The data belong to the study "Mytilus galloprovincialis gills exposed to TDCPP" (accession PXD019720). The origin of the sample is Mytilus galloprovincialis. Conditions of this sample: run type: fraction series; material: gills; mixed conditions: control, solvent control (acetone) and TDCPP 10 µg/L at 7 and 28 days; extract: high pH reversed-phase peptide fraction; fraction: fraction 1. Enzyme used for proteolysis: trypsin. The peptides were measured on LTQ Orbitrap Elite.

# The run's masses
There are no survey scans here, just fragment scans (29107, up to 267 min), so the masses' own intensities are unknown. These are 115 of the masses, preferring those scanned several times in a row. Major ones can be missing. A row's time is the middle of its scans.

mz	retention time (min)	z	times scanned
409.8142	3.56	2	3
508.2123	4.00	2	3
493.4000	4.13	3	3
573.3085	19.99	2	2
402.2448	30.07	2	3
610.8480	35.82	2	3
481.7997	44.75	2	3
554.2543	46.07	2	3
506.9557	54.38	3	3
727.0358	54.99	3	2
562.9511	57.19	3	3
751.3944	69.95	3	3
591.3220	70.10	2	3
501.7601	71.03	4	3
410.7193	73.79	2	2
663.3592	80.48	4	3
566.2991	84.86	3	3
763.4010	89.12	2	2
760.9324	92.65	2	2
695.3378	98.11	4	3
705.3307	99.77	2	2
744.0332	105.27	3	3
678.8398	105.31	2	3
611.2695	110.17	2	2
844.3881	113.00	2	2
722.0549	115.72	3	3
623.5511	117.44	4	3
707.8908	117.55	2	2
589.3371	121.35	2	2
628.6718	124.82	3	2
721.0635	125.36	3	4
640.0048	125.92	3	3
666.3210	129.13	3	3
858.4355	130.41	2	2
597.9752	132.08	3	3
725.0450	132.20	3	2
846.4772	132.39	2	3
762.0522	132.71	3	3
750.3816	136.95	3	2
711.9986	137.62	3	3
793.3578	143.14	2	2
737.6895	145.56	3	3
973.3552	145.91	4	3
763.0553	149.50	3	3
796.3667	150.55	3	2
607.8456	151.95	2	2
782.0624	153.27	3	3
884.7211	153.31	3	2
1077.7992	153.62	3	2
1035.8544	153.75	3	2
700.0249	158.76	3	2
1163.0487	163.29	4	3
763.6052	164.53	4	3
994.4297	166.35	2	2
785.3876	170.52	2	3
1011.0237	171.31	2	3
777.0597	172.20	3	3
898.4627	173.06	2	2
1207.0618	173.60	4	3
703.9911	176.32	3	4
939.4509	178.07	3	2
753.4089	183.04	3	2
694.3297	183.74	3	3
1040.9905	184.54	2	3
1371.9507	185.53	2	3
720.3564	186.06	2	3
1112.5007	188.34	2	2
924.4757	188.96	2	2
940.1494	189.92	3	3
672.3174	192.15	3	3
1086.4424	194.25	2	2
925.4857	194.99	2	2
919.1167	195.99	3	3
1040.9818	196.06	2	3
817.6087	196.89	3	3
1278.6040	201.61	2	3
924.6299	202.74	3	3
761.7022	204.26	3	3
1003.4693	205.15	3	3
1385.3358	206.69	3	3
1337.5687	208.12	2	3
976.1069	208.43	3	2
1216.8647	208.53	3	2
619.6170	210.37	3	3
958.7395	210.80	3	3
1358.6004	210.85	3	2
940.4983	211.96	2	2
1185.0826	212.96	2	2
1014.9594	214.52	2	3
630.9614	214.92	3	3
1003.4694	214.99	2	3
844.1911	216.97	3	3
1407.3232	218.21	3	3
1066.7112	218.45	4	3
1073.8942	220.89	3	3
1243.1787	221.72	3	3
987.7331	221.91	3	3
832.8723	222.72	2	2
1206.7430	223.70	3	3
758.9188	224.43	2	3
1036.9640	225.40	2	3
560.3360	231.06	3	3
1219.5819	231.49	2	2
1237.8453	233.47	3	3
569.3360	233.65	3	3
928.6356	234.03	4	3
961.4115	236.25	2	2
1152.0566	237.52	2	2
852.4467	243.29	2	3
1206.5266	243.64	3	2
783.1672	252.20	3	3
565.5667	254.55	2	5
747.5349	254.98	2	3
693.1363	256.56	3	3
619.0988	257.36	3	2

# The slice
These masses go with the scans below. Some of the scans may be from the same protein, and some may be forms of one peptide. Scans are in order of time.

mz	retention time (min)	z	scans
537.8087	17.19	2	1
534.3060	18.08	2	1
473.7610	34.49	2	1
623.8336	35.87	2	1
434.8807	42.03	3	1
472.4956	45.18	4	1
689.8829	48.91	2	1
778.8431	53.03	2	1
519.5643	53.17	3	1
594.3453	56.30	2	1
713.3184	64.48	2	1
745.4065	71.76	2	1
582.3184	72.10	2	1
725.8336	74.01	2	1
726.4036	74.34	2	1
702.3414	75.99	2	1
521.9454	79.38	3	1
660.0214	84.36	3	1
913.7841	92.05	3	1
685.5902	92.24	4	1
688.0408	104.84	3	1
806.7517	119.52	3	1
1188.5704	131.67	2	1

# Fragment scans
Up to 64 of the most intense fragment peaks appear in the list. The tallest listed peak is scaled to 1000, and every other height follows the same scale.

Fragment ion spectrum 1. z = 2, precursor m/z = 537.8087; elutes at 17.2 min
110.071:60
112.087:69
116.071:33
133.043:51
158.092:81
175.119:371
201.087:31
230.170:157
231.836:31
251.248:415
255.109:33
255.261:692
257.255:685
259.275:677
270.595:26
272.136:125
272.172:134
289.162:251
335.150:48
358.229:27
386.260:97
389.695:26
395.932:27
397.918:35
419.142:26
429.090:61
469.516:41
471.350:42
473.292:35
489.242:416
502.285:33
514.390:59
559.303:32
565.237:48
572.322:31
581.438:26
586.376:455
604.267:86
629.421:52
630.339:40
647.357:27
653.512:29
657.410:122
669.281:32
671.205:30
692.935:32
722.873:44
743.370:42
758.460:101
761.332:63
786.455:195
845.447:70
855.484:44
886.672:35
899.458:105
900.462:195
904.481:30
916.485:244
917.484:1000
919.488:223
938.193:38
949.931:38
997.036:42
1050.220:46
Peptide: LK[TMT6plex]DAENR
Estimated confidence: very likely
Lower-ranked matches: none in contention
Protein: Tropomyosin (P91958)
Peak assignments: 586.376: b3 | 489.242: y4 | 175.119: y1 | 289.162: y2 | 786.455: b5 | 230.170: cleaved tag | 272.136: y2-NH3 | 657.410: b4 | 758.460: a5 | 604.267: y5 | 158.092: y1-NH3 | 112.087: imm. R-NH3 | 629.421: a4 | 471.350: b2

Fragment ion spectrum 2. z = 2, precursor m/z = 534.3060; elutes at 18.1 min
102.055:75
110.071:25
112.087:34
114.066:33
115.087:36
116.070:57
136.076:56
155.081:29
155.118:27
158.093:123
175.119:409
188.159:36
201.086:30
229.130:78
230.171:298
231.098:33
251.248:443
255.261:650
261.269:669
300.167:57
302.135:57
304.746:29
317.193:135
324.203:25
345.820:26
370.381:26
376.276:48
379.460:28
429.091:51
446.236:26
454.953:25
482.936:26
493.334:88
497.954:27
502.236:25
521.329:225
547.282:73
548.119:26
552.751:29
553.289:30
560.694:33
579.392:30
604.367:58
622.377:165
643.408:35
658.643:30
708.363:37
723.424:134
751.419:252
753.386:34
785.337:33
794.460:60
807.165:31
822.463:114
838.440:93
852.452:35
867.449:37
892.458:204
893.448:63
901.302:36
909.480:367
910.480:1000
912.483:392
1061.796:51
Peptide: K[TMT6plex]YTEAAR
Estimated confidence: toss-up
Lower-ranked matches: none in contention
Protein: a variant or close relative of Tropomyosin (P91958), if the peptide is right
Peak assignments: 175.119: y1 | 230.171: cleaved tag | 751.419: b4 | 521.329: b2 | 622.377: b3 | 317.193: y3 | 723.424: a4 | 158.093: y1-NH3 | 822.463: b5 | 493.334: a2 | 229.130: y2-NH3 | 102.055: imm. E | 547.282: y5 | 794.460: a5 | 604.367: b3-H2O | 302.135: internal TEA | 300.167: y3-NH3 | 136.076: imm. Y | 112.087: imm. R-NH3 | 446.236: y4

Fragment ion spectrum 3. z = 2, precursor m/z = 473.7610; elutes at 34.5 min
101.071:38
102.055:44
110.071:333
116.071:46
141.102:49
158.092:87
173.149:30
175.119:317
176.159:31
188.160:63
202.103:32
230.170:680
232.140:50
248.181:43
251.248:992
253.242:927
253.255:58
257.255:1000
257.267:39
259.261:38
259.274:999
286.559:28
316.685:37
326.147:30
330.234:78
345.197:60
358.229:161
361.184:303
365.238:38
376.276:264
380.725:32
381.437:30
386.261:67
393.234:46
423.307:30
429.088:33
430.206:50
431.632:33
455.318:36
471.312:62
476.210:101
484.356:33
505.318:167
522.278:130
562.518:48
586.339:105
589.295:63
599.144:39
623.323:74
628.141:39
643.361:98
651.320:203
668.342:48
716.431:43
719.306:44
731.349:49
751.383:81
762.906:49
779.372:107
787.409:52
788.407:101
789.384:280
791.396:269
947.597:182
Peptide: [TMT6plex]-AGIDGER
Estimated confidence: very likely
Lower-ranked matches: none in contention
Protein: Heat shock 70 kDa protein 12B (AM593_09397, A0A3L5TTX0)
Peak assignments: 230.170: cleaved tag | 175.119: y1 | 361.184: y3 | 358.229: b2 | 586.339: b4 | 476.210: y4 | 643.361: b5 | 158.092: y1-NH3 | 330.234: a2 | 589.295: y5 | 471.312: b3 | 102.055: imm. E

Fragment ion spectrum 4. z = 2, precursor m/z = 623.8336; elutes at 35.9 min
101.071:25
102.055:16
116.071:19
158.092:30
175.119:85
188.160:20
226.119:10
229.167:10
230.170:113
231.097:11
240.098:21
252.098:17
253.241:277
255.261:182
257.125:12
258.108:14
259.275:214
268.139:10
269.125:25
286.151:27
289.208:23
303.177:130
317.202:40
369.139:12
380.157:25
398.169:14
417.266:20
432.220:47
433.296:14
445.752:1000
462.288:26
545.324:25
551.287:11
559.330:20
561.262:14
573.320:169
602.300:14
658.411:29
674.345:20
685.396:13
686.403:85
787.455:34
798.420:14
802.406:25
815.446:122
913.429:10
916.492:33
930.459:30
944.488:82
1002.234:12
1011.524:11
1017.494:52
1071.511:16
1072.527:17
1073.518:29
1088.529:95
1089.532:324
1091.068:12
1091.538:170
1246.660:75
Peptide: [TMT6plex]-SQQLEEQR
Estimated confidence: near certain
Lower-ranked matches: none in contention
Protein: EGF-like domain-containing protein (MGAL_10B065534, A0A8B6FFI7)
Peak assignments: 573.320: b3 | 303.177: y2 | 815.446: b5 | 230.170: cleaved tag | 175.119: y1 | 686.403: b4 | 944.488: b6 | 1246.660: precursor | 432.220: y3 | 317.202: b1 | 787.455: a5 | 916.492: a6 | 930.459: y7 | 158.092: y1-NH3 | 658.411: a4 | 286.151: y2-NH3 | 545.324: a3 | 101.071: imm. Q | 802.406: y6 | 289.208: a1 | 674.345: y5 | 417.266: a2 | 102.055: imm. E | 798.420: b5-NH3 | 561.262: y4 | 913.429: y7-NH3

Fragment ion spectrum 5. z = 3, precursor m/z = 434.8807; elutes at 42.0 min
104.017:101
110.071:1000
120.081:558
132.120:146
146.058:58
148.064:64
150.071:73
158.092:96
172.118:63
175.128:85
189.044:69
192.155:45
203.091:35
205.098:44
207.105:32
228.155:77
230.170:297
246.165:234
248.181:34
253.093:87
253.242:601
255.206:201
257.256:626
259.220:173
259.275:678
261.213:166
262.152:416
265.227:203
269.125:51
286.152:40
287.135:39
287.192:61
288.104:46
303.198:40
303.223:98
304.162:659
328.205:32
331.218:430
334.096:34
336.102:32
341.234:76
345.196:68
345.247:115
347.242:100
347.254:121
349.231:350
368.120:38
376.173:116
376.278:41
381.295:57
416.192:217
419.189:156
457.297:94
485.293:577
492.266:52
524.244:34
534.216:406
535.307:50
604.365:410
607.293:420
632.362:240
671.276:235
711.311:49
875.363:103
Peptide: [TMT6plex]-TPGFHDDER
Estimated confidence: near certain
Lower-ranked matches: none in contention
Protein: DNA-(apurinic or apyrimidinic site) endonuclease (MGAL_10B004825, A0A8B6E5F8)
Peak assignments: 110.071: imm. H | 304.162: y2 | 485.293: b3 | 120.081: imm. F | 331.218: b1 | 604.365: a4 | 534.216: y4 | 230.170: cleaved tag | 632.362: b4 | 671.276: y5 | 419.189: y3 | 875.363: y7 | 303.223: a1 | 158.092: y1-NH3 | 457.297: a3 | 286.152: y2-H2O | 287.135: y2-NH3 | 368.120: internal HDD

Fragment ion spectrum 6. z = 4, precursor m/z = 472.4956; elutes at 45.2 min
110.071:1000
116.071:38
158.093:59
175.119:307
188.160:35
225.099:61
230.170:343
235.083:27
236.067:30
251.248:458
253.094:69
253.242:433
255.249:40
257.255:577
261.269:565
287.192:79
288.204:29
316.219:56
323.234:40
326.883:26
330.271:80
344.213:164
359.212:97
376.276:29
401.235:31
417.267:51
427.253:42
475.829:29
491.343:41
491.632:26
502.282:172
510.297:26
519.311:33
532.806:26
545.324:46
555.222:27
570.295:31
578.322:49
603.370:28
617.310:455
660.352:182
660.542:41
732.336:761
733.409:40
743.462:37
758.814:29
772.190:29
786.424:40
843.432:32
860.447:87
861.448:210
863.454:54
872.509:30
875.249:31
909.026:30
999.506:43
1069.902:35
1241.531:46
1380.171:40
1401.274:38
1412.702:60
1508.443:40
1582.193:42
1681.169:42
Peptide: [TMT6plex]-GGTGDDHEEDK[TMT6plex]LR
Estimated confidence: near certain
Lower-ranked matches: none in contention
Protein: Guanine nucleotide-binding protein G(s) subunit alpha (MGAL_10B058888, A0A8B6HDX4)
Peak assignments: 110.071: imm. H | 732.336: b6 | 617.310: b5 | 230.170: cleaved tag | 175.119: y1 | 502.282: b4 | 344.213: b2 | 287.192: b1 | 253.094: internal DH | 225.099: internal DH-CO | 158.093: y1-NH3 | 316.219: a2 | 417.267: a3 | 578.322: y7++ | 427.253: b3-H2O | 323.234: y3++ | 743.462: y4-NH3 | 872.509: y5-NH3 | 288.204: y2

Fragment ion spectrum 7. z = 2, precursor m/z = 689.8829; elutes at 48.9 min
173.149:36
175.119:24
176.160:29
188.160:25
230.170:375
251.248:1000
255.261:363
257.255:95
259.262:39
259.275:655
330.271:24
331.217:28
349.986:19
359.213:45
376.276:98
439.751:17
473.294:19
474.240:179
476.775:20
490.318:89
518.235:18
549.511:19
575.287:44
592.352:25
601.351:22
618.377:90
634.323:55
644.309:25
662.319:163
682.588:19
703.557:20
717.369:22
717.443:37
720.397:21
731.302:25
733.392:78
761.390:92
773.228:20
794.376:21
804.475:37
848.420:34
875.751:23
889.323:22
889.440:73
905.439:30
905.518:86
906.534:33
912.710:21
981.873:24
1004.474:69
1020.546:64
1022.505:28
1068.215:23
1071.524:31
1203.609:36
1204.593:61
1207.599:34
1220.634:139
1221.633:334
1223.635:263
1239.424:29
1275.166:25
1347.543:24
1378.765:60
Peptide: [TMT6plex]-EDTSVQNK[TMT6plex]
Estimated confidence: near certain
Lower-ranked matches: none in contention
Protein: Cilia- and flagella-associated protein 97 (MGAL_10B037556, A0A8B6G465)
Peak assignments: 230.170: cleaved tag | 474.240: b2 | 662.319: b4 | 376.276: y1 | 761.390: b5 | 618.377: y3 | 490.318: y2 | 905.518: y6 | 733.392: a5 | 889.440: b6 | 1020.546: y7 | 1378.765: precursor | 634.323: a4 | 359.213: b1 | 575.287: b3 | 804.475: y5 | 717.443: y4 | 331.217: a1 | 644.309: b4-H2O | 601.351: y3-NH3 | 473.294: y2-NH3

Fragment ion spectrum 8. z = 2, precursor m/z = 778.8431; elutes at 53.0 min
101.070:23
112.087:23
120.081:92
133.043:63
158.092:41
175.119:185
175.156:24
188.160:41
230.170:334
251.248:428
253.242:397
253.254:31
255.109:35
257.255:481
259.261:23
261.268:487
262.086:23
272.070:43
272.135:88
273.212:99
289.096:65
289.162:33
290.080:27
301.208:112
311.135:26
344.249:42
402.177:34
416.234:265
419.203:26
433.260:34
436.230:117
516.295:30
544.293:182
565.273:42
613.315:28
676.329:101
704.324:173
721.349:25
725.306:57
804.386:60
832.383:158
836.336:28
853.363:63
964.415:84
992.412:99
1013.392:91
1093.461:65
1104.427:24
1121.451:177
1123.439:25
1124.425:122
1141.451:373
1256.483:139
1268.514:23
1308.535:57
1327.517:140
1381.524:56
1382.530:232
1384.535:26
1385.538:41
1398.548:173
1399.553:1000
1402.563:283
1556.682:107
Peptide: [TMT6plex]-ADQC[Carbamidomethyl]QC[Carbamidomethyl]EFNR
Estimated confidence: near certain
Lower-ranked matches: none in contention
Protein: SCO-spondin (MGAL_10B040589, A0A8B6DPQ0)
Peak assignments: 1141.451: y8 | 230.170: cleaved tag | 416.234: b2 | 175.119: y1 | 544.293: b3 | 1121.451: b7 | 704.324: b4 | 832.383: b5 | 1256.483: y9 | 1124.425: y8-NH3 | 436.230: y3 | 301.208: b1 | 1556.682: precursor | 676.329: a4 | 273.212: a1 | 992.412: b6 | 120.081: imm. F | 1013.392: y7 | 272.135: y2-NH3 | 964.415: a6 | 1093.461: a7 | 853.363: y6 | 133.043: imm. C(cam) | 804.386: a5 | 725.306: y5 | 565.273: y4 | 158.092: y1-NH3 | 289.162: y2 | 516.295: a3 | 836.336: y6-NH3 | 419.203: y3-NH3 | 1123.439: y8-H2O | 1104.427: b7-NH3 | 1268.514: b8 | 101.070: imm. Q | 112.087: imm. R-NH3

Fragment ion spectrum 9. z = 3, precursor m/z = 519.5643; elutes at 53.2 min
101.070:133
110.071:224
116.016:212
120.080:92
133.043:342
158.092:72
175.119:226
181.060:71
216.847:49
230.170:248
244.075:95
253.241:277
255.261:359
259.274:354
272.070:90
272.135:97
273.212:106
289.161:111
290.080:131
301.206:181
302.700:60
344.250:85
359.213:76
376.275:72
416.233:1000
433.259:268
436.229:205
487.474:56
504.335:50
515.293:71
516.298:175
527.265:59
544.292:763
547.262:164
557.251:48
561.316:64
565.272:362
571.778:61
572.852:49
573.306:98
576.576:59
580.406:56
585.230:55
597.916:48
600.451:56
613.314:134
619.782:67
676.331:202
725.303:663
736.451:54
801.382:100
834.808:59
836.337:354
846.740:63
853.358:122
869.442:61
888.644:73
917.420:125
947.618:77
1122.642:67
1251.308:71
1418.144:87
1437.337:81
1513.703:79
Same neutral mass as scan 8, in a different charge state and at about the same time. Recurring here: scan 8's b2, b3, y1, y2, y3, y4, y5 and y6.
Peptide: [TMT6plex]-ADQC[Carbamidomethyl]QC[Carbamidomethyl]EFNR
Estimated confidence: near certain
Lower-ranked matches: none in contention
Protein: SCO-spondin (MGAL_10B040589, A0A8B6DPQ0)
Peak assignments: 416.233: b2 | 544.292: b3 | 725.303: y5 | 565.272: y4 | 836.337: y6-NH3 | 133.043: imm. C(cam) | 230.170: cleaved tag | 175.119: y1 | 436.229: y3 | 301.206: b1 | 516.298: a3 | 547.262: y4-H2O | 101.070: imm. Q | 290.080: internal C[Carbamidomethyl]E | 853.358: y6 | 289.161: y2 | 273.212: a1 | 272.135: y2-NH3 | 120.080: imm. F | 272.070: internal C[Carbamidomethyl]E-H2O | 158.092: y1-NH3 | 527.265: b3-NH3

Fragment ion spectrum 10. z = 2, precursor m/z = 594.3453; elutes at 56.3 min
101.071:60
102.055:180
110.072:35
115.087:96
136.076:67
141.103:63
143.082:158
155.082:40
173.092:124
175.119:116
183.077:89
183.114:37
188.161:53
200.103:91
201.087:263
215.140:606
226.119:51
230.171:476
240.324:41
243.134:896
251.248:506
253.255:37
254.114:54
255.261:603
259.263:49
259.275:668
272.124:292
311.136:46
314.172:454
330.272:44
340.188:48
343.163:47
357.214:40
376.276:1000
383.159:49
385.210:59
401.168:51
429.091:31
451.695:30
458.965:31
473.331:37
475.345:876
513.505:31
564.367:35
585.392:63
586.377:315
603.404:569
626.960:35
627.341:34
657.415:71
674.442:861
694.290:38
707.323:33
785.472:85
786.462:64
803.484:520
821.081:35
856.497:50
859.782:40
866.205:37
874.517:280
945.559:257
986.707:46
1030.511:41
Peptide: LEAAEAQVK[TMT6plex]
Estimated confidence: near certain
Lower-ranked matches: none in contention
Protein: a variant or close relative of Tropomyosin (P91958)
Peak assignments: 376.276: y1 | 243.134: b2 | 475.345: y2 | 674.442: y4 | 215.140: a2 | 603.404: y3 | 803.484: y5 | 230.171: cleaved tag | 314.172: b3 | 586.377: y3-NH3 | 272.124: internal EAA | 874.517: y6 | 201.087: internal EA | 945.559: y7 | 102.055: imm. E | 143.082: internal AA | 173.092: internal EA-CO | 115.087: internal AA-CO | 200.103: internal AQ | 183.077: internal EA-H2O | 785.472: y5-H2O | 657.415: y4-NH3 | 786.462: y5-NH3 | 585.392: y3-H2O | 101.071: imm. Q | 385.210: b4 | 254.114: internal EAA-H2O | 401.168: internal EAAE | 343.163: internal AAEA | 357.214: a4

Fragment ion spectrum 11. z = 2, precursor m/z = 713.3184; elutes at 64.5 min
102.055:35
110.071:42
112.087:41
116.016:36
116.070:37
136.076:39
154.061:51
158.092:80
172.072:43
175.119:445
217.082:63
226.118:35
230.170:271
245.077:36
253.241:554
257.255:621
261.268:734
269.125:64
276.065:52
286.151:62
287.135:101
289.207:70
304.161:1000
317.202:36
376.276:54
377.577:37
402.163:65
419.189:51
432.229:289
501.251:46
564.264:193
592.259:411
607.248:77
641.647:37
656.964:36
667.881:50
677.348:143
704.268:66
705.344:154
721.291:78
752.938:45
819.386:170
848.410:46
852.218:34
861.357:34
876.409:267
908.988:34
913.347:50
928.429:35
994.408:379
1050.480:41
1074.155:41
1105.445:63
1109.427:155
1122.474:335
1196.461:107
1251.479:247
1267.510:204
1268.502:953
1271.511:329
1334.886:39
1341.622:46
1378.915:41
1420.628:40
Peptide: [TMT6plex]-SDC[Carbamidomethyl]INGMDER
Estimated confidence: near certain
Lower-ranked matches: none in contention
Protein: SCO-spondin (MGAL_10B040589, A0A8B6DPQ0)
Peak assignments: 304.161: y2 | 175.119: y1 | 592.259: b3 | 994.408: y8 | 1122.474: b8 | 432.229: b2 | 230.170: cleaved tag | 876.409: b6 | 564.264: a3 | 819.386: b5 | 1109.427: y9 | 705.344: b4 | 677.348: a4 | 287.135: y2-NH3 | 158.092: y1-NH3 | 721.291: y6 | 607.248: y5 | 289.207: a1 | 704.268: y6-NH3 | 402.163: y3-NH3 | 217.082: internal DE-CO | 1105.445: b8-NH3 | 286.151: y2-H2O | 276.065: internal DC[Carbamidomethyl] | 419.189: y3 | 848.410: a6 | 172.072: internal NG | 112.087: imm. R-NH3 | 317.202: b1 | 245.077: internal DE | 102.055: imm. E

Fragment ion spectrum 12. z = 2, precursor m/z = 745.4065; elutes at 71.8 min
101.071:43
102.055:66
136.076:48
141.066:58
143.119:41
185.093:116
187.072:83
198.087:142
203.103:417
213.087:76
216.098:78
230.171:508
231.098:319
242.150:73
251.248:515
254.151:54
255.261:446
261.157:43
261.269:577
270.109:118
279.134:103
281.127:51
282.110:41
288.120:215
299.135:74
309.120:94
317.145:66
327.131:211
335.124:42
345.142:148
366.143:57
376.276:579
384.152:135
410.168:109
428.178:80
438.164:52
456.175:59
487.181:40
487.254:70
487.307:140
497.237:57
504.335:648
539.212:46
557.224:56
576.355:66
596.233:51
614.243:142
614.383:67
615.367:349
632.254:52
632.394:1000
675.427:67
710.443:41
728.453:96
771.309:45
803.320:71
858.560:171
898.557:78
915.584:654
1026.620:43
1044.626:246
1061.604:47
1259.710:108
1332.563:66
Peptide: TEGGTEGIIQQK[TMT6plex]
Estimated confidence: near certain
Lower-ranked matches: none in contention
Protein: SCO-spondin (MGAL_10B040589, A0A8B6DPQ0)
Peak assignments: 632.394: y3 | 915.584: y6 | 504.335: y2 | 376.276: y1 | 230.171: cleaved tag | 203.103: a2 | 615.367: y3-NH3 | 231.098: b2 | 1044.626: y7 | 288.120: b3 | 327.131: b4-H2O | 858.560: y5 | 345.142: b4 | 198.087: internal GGT-H2O | 614.243: b7-H2O | 487.307: y2-NH3 | 270.109: b3-H2O | 1259.710: y10 | 728.453: y4-NH3 | 187.072: internal EG | 428.178: b5-H2O | 216.098: internal GGT | 898.557: y6-NH3 | 213.087: b2-H2O | 242.150: internal IQ | 614.383: y3-H2O | 317.145: a4 | 102.055: imm. E | 557.224: b6-H2O | 632.254: b7 | 101.071: imm. Q | 1026.620: y7-H2O

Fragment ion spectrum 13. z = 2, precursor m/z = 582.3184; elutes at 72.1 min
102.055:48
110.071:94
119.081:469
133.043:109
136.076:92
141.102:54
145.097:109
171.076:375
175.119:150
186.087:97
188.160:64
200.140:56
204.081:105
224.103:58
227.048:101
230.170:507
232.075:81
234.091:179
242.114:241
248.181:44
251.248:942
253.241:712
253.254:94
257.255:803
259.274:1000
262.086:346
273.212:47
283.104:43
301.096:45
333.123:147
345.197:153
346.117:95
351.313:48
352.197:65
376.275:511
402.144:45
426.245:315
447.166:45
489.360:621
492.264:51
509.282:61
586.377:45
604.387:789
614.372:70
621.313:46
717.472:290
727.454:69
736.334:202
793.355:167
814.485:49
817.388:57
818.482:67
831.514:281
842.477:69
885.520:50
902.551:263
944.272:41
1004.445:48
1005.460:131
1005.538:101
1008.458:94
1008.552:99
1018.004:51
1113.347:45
Peptide: TC[Carbamidomethyl]ANIDLK[TMT6plex]
Estimated confidence: near certain
Lower-ranked matches: none in contention
Protein: SCO-spondin (MGAL_10B040589, A0A8B6DPQ0)
Peak assignments: 604.387: y3 | 489.360: y2 | 376.275: y1 | 230.170: cleaved tag | 262.086: b2 | 717.472: y4 | 831.514: y5 | 902.551: y6 | 234.091: a2 | 333.123: b3 | 133.043: imm. C(cam) | 346.117: internal C[Carbamidomethyl]AN | 885.520: y6-NH3 | 814.485: y5-NH3 | 447.166: b4 | 586.377: y3-H2O

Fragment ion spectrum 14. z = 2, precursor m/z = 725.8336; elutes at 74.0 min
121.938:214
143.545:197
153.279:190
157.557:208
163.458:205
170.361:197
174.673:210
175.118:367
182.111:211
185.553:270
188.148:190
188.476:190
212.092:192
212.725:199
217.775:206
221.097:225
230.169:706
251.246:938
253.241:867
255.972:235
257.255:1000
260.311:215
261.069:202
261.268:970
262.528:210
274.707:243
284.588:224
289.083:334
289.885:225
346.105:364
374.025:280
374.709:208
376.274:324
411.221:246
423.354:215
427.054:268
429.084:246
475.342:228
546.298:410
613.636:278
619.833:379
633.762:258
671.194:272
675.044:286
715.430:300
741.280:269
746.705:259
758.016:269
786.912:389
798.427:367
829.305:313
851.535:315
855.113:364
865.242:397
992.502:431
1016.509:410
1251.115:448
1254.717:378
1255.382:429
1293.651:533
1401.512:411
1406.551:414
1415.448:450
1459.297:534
Peptide: [Acetyl]-MDGASQTTAGGTVGR
Estimated confidence: long shot
Lower-ranked matches: none in contention
Protein: Tryptophan 2,3-dioxygenase (MGAL_10B076364, A0A8B6BQB2), if the peptide is right
Peak assignments: 546.298: y6 | 1016.509: y11-H2O | 175.118: y1 | 346.105: b3 | 289.083: b2

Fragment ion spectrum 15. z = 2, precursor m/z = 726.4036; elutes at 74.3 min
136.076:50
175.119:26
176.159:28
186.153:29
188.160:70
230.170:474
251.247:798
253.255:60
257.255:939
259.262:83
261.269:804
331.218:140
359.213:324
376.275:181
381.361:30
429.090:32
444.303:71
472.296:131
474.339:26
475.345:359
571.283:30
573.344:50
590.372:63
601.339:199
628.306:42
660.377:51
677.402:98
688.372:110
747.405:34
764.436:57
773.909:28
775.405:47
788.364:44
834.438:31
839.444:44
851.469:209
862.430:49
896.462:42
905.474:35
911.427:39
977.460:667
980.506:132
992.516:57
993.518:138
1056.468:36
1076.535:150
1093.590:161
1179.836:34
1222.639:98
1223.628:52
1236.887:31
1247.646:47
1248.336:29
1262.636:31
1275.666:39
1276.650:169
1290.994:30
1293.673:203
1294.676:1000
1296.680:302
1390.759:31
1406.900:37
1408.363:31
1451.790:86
Peptide: [TMT6plex]-ELESSSDVK[TMT6plex]
Estimated confidence: near certain
Lower-ranked matches: none in contention
Protein: Shootin-1 (MGAL_10B072167, A0A8B6HQX5)
Peak assignments: 977.460: b7 | 230.170: cleaved tag | 475.345: y2 | 359.213: b1 | 851.469: y6 | 601.339: b3 | 376.275: y1 | 1093.590: y8 | 1076.535: b8 | 331.218: a1 | 980.506: y7 | 472.296: b2 | 688.372: b4 | 677.402: y4 | 1451.790: precursor | 444.303: a2 | 590.372: y3 | 764.436: y5 | 660.377: y4-NH3 | 573.344: a3 | 862.430: b6 | 775.405: b5 | 747.405: y5-NH3 | 834.438: y6-NH3

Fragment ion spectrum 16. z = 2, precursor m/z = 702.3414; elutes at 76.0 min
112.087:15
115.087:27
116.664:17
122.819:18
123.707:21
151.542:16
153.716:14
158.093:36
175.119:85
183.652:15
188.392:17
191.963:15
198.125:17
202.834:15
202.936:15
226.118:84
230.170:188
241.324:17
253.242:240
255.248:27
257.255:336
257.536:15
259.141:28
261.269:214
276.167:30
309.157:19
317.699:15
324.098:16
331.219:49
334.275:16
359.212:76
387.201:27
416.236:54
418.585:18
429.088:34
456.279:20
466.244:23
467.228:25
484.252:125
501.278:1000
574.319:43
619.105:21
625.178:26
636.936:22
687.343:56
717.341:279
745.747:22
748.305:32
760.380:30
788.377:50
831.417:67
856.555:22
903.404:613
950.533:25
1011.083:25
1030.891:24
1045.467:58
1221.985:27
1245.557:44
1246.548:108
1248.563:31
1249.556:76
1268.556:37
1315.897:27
Peptide: [TMT6plex]-EGWDADPQTR
Estimated confidence: near certain
Lower-ranked matches: none in contention
Protein: COP9 signalosome complex subunit 8 (MGAL_10B044882, A0A8B6DE25)
Peak assignments: 501.278: y4 | 903.404: b6 | 717.341: b4 | 230.170: cleaved tag | 484.252: y4-NH3 | 175.119: y1 | 226.118: internal PQ | 359.212: b1 | 1045.467: y9 | 687.343: y6 | 416.236: b2 | 788.377: b5 | 331.219: a1 | 574.319: a3 | 158.093: y1-NH3 | 760.380: a5 | 276.167: y2 | 259.141: y2-NH3 | 387.201: y3-NH3 | 198.125: internal PQ-CO | 112.087: imm. R-NH3

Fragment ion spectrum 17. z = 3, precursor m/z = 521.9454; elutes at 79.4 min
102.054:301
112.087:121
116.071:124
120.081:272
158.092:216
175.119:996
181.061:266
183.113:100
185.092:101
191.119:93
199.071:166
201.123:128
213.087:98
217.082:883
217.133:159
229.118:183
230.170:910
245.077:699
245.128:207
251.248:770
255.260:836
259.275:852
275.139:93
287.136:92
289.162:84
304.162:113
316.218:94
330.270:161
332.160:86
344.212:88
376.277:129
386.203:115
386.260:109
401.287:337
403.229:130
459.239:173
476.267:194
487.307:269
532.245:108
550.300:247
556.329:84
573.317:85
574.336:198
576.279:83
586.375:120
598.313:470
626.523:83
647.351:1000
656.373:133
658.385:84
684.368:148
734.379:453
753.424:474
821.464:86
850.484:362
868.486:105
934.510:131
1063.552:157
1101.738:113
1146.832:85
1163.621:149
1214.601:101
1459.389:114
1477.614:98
Peptide: DEVEK[TMT6plex]SPFVER
Estimated confidence: near certain
Lower-ranked matches: none in contention
Protein: Heat shock protein 90kDa beta (MGAL_10B072105, A0A8B6BR27)
Peak assignments: 647.351: y5 | 175.119: y1 | 230.170: cleaved tag | 217.082: a2 | 245.077: b2 | 734.379: y6 | 102.054: imm. E | 120.081: imm. F | 550.300: y4 | 158.092: y1-NH3 | 574.336: internal EK[TMT6plex]S | 459.239: b6++ | 403.229: y3 | 112.087: imm. R-NH3 | 586.375: internal VEK[TMT6plex] | 386.203: y3-NH3 | 304.162: y2 | 287.136: y2-NH3 | 332.160: internal SPF | 556.329: internal EK[TMT6plex]S-H2O

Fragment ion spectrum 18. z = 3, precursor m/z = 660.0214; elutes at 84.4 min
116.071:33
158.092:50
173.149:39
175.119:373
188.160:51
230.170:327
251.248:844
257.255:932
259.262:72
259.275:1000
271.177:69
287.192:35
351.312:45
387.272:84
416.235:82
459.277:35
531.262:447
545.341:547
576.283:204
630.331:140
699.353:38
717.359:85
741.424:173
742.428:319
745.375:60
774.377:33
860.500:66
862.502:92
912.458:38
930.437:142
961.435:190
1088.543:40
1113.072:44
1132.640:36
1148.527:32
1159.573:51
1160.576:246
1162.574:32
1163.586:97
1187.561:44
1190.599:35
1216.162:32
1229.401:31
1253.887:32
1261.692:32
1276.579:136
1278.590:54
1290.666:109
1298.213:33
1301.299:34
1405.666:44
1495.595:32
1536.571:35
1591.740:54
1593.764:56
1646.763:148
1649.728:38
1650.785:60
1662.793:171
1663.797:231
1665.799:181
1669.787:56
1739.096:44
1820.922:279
Peptide: [TMT6plex]-GEDVSEDK[TMT6plex]DGSIIR
Estimated confidence: near certain
Lower-ranked matches: none in contention
Protein: peptidylprolyl isomerase (MGAL_10B081789, A0A8B6G566)
Peak assignments: 545.341: y5 | 531.262: b3 | 175.119: y1 | 230.170: cleaved tag | 961.435: b7 | 630.331: b4 | 717.359: b5 | 416.235: b2 | 271.177: y2-NH3 | 158.092: y1-NH3 | 699.353: b5-H2O | 287.192: b1 | 1261.692: y9

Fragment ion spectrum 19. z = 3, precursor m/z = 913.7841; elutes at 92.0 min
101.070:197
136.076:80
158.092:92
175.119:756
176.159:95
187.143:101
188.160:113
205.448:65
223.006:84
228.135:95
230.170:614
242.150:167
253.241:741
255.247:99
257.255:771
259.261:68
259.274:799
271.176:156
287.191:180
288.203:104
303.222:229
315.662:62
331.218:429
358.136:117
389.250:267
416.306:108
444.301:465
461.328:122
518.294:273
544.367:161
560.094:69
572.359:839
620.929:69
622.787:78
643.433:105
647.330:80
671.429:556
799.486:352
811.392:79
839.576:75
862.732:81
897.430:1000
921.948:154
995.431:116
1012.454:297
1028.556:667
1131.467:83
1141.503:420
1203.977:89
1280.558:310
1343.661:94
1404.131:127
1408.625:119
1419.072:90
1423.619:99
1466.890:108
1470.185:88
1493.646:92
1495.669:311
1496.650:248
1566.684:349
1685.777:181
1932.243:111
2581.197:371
Peptide: [TMT6plex]-TLQVQNDQASQREDSYEETIR
Estimated confidence: near certain
Lower-ranked matches: none in contention
Protein: Tropomyosin (P91958)
Peak assignments: 897.430: y7 | 572.359: b3 | 175.119: y1 | 1028.556: b7 | 230.170: cleaved tag | 671.429: b4 | 444.301: b2 | 331.218: b1 | 1141.503: y9 | 799.486: b5 | 1495.669: y12-NH3 | 1012.454: y8 | 518.294: y4 | 389.250: y3 | 303.222: a1 | 101.070: imm. Q | 242.150: internal LQ | 544.367: a3 | 271.176: y2-NH3 | 1408.625: y11-NH3 | 358.136: internal QND | 995.431: y8-NH3 | 416.306: a2 | 643.433: a4 | 288.203: y2 | 228.135: internal QV | 158.092: y1-NH3 | 136.076: imm. Y | 647.330: y5 | 315.662: y5-NH3++

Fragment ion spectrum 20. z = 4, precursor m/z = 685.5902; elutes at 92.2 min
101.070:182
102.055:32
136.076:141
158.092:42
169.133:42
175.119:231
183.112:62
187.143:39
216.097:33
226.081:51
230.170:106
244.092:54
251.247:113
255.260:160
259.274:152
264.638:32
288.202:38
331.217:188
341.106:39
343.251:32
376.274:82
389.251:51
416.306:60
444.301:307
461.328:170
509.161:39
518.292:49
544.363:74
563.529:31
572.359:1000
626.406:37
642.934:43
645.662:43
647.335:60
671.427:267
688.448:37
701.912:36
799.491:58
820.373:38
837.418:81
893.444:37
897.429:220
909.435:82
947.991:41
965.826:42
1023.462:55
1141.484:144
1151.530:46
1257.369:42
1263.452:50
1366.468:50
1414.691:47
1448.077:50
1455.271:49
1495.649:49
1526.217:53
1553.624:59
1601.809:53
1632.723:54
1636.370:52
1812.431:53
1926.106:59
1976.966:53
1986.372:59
Same neutral mass as scan 19, in a different charge state and at about the same time. The peaks in common include scan 19's b4, b5, y1, y2, y3, y4, y5 and y7.
Peptide: [TMT6plex]-TLQVQNDQASQREDSYEETIR
Estimated confidence: near certain
Lower-ranked matches: none in contention
Protein: Tropomyosin (P91958)
Peak assignments: 572.359: b3 | 444.301: b2 | 671.427: b4 | 175.119: y1 | 897.429: y7 | 331.217: b1 | 101.070: imm. Q | 136.076: imm. Y | 230.170: cleaved tag | 544.363: a3 | 647.335: y5 | 416.306: a2 | 799.491: b5 | 244.092: internal DQ | 389.251: y3 | 518.292: y4 | 158.092: y1-NH3 | 288.202: y2 | 216.097: internal SQ | 102.055: imm. E

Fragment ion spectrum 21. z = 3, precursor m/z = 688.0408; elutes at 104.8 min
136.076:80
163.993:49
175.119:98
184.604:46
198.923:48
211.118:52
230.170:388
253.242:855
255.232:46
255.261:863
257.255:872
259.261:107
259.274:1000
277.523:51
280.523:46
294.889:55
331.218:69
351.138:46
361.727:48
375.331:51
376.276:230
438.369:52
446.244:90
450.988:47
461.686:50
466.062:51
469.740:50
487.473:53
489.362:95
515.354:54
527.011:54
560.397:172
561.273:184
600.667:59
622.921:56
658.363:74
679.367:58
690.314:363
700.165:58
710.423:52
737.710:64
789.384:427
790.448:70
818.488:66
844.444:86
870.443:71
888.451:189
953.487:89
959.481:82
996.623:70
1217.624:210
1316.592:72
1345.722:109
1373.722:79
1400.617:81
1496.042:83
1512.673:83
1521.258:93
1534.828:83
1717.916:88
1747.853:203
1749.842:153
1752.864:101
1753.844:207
Peptide: [TMT6plex]-TDDEVVAREEEAIK[TMT6plex]
Estimated confidence: near certain
Lower-ranked matches: none in contention
Protein: Heat shock protein 90kDa beta (MGAL_10B072105, A0A8B6BR27)
Peak assignments: 789.384: b5 | 230.170: cleaved tag | 690.314: b4 | 376.276: y1 | 888.451: b6 | 561.273: b3 | 560.397: y3 | 489.362: y2 | 446.244: b2 | 959.481: b7 | 870.443: b6-H2O | 331.218: b1 | 818.488: y5

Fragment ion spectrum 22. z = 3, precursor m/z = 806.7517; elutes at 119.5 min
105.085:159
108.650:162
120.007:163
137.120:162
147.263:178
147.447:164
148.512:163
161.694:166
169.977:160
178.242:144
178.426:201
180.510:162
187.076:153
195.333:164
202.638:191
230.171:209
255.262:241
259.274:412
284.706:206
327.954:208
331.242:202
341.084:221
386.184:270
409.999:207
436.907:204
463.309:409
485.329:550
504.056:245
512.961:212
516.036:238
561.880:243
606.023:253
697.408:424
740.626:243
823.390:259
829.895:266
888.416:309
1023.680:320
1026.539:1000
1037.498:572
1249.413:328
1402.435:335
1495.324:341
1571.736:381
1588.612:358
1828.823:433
Peptide: [TMT6plex]-AIAPDNTNIEISEDQDSK[TMT6plex]
Estimated confidence: very likely
Lower-ranked matches: none in contention
Protein: Limbic system-associated membrane protein (MGAL_10B066282, A0A8B6F200)
Peak assignments: 1026.539: b8 | 1037.498: y7 | 485.329: b3 | 697.408: b5 | 463.309: y2 | 230.171: cleaved tag

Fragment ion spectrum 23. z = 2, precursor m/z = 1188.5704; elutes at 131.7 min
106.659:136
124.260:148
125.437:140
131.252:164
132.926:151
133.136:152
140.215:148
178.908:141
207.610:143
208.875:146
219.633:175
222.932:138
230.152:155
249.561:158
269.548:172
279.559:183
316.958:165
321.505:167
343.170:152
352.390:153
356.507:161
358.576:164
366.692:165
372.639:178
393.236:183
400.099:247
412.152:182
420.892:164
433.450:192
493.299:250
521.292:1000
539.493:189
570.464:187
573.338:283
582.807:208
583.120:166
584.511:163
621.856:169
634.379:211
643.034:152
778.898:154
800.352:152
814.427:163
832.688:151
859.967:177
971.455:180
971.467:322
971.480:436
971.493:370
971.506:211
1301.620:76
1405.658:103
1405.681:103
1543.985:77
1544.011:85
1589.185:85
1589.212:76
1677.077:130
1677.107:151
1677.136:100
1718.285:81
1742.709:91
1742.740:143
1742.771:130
Peptide: [TMT6plex]-YQIPNDAC[Carbamidomethyl]VDPGEDAEVVR
Estimated confidence: very likely
Lower-ranked matches: none in contention
Protein: Guanine nucleotide-binding protein G(s) subunit alpha (MGAL_10B058888, A0A8B6HDX4)
Peak assignments: 521.292: b2 | 971.480: y9 | 573.338: y5 | 493.299: a2 | 634.379: b3 | 393.236: b1 | 1742.771: y16 | 1405.658: b10

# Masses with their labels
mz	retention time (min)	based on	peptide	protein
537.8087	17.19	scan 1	LK[TMT6plex]DAENR	Tropomyosin (P91958)
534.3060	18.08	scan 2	K[TMT6plex]YTEAAR (uncertain)	a variant or close relative of Tropomyosin (P91958), if the peptide is right
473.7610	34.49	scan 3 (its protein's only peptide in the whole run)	[TMT6plex]-AGIDGER	Heat shock 70 kDa protein 12B (A0A3L5TTX0) (rests on one peptide)
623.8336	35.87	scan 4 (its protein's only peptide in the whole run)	[TMT6plex]-SQQLEEQR	EGF-like domain-containing protein (A0A8B6FFI7) (rests on one peptide)
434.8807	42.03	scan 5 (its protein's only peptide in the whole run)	[TMT6plex]-TPGFHDDER	DNA-(apurinic or apyrimidinic site) endonuclease (A0A8B6E5F8) (rests on one peptide)
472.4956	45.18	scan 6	[TMT6plex]-GGTGDDHEEDK[TMT6plex]LR	Guanine nucleotide-binding protein G(s) subunit alpha (A0A8B6HDX4)
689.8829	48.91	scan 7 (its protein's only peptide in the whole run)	[TMT6plex]-EDTSVQNK[TMT6plex]	Cilia- and flagella-associated protein 97 (A0A8B6G465) (rests on one peptide)
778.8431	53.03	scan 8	[TMT6plex]-ADQC[Carbamidomethyl]QC[Carbamidomethyl]EFNR	SCO-spondin (A0A8B6DPQ0)
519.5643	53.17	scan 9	[TMT6plex]-ADQC[Carbamidomethyl]QC[Carbamidomethyl]EFNR	SCO-spondin (A0A8B6DPQ0)
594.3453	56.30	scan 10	LEAAEAQVK[TMT6plex]	a variant or close relative of Tropomyosin (P91958)
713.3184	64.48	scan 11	[TMT6plex]-SDC[Carbamidomethyl]INGMDER	SCO-spondin (A0A8B6DPQ0)
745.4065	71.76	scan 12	TEGGTEGIIQQK[TMT6plex]	SCO-spondin (A0A8B6DPQ0)
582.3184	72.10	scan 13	TC[Carbamidomethyl]ANIDLK[TMT6plex]	SCO-spondin (A0A8B6DPQ0)
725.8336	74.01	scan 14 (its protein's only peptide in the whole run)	[Acetyl]-MDGASQTTAGGTVGR (only a guess)	Tryptophan 2,3-dioxygenase (A0A8B6BQB2), if the peptide is right (rests on one peptide)
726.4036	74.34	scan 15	[TMT6plex]-ELESSSDVK[TMT6plex]	Shootin-1 (A0A8B6HQX5)
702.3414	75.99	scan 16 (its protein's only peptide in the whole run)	[TMT6plex]-EGWDADPQTR	COP9 signalosome complex subunit 8 (A0A8B6DE25) (rests on one peptide)
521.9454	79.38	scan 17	DEVEK[TMT6plex]SPFVER	Heat shock protein 90kDa beta (A0A8B6BR27)
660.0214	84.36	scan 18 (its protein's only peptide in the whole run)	[TMT6plex]-GEDVSEDK[TMT6plex]DGSIIR	peptidylprolyl isomerase (A0A8B6G566) (rests on one peptide)
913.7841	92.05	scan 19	[TMT6plex]-TLQVQNDQASQREDSYEETIR	Tropomyosin (P91958)
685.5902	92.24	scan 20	[TMT6plex]-TLQVQNDQASQREDSYEETIR	Tropomyosin (P91958)
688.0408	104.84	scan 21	[TMT6plex]-TDDEVVAREEEAIK[TMT6plex]	Heat shock protein 90kDa beta (A0A8B6BR27)
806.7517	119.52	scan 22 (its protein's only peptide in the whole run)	[TMT6plex]-AIAPDNTNIEISEDQDSK[TMT6plex]	Limbic system-associated membrane protein (A0A8B6F200) (rests on one peptide)
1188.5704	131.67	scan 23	[TMT6plex]-YQIPNDAC[Carbamidomethyl]VDPGEDAEVVR	Guanine nucleotide-binding protein G(s) subunit alpha (A0A8B6HDX4)

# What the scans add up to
- Scans 1, 10, 19 and 20: 3 peptides of Tropomyosin (P91958) or of its close relatives. Scan 2 may belong here too.
- Scans 6 and 23: 2 peptides of Guanine nucleotide-binding protein G(s) subunit alpha (MGAL_10B058888, A0A8B6HDX4). These scans cover residues 8-20 and 304-322 of its 388 residues.
- Scans 8, 9, 11, 12 and 13: 4 peptides of SCO-spondin (MGAL_10B040589, A0A8B6DPQ0). These scans cover residues 211-222, 553-562, 1011-1018 and 1526-1535 of its 4032 residues.
- Scans 17 and 21: 2 peptides of Heat shock protein 90kDa beta (MGAL_10B072105, A0A8B6BR27). These scans cover residues 48-61 and 555-565 of its 1209 residues.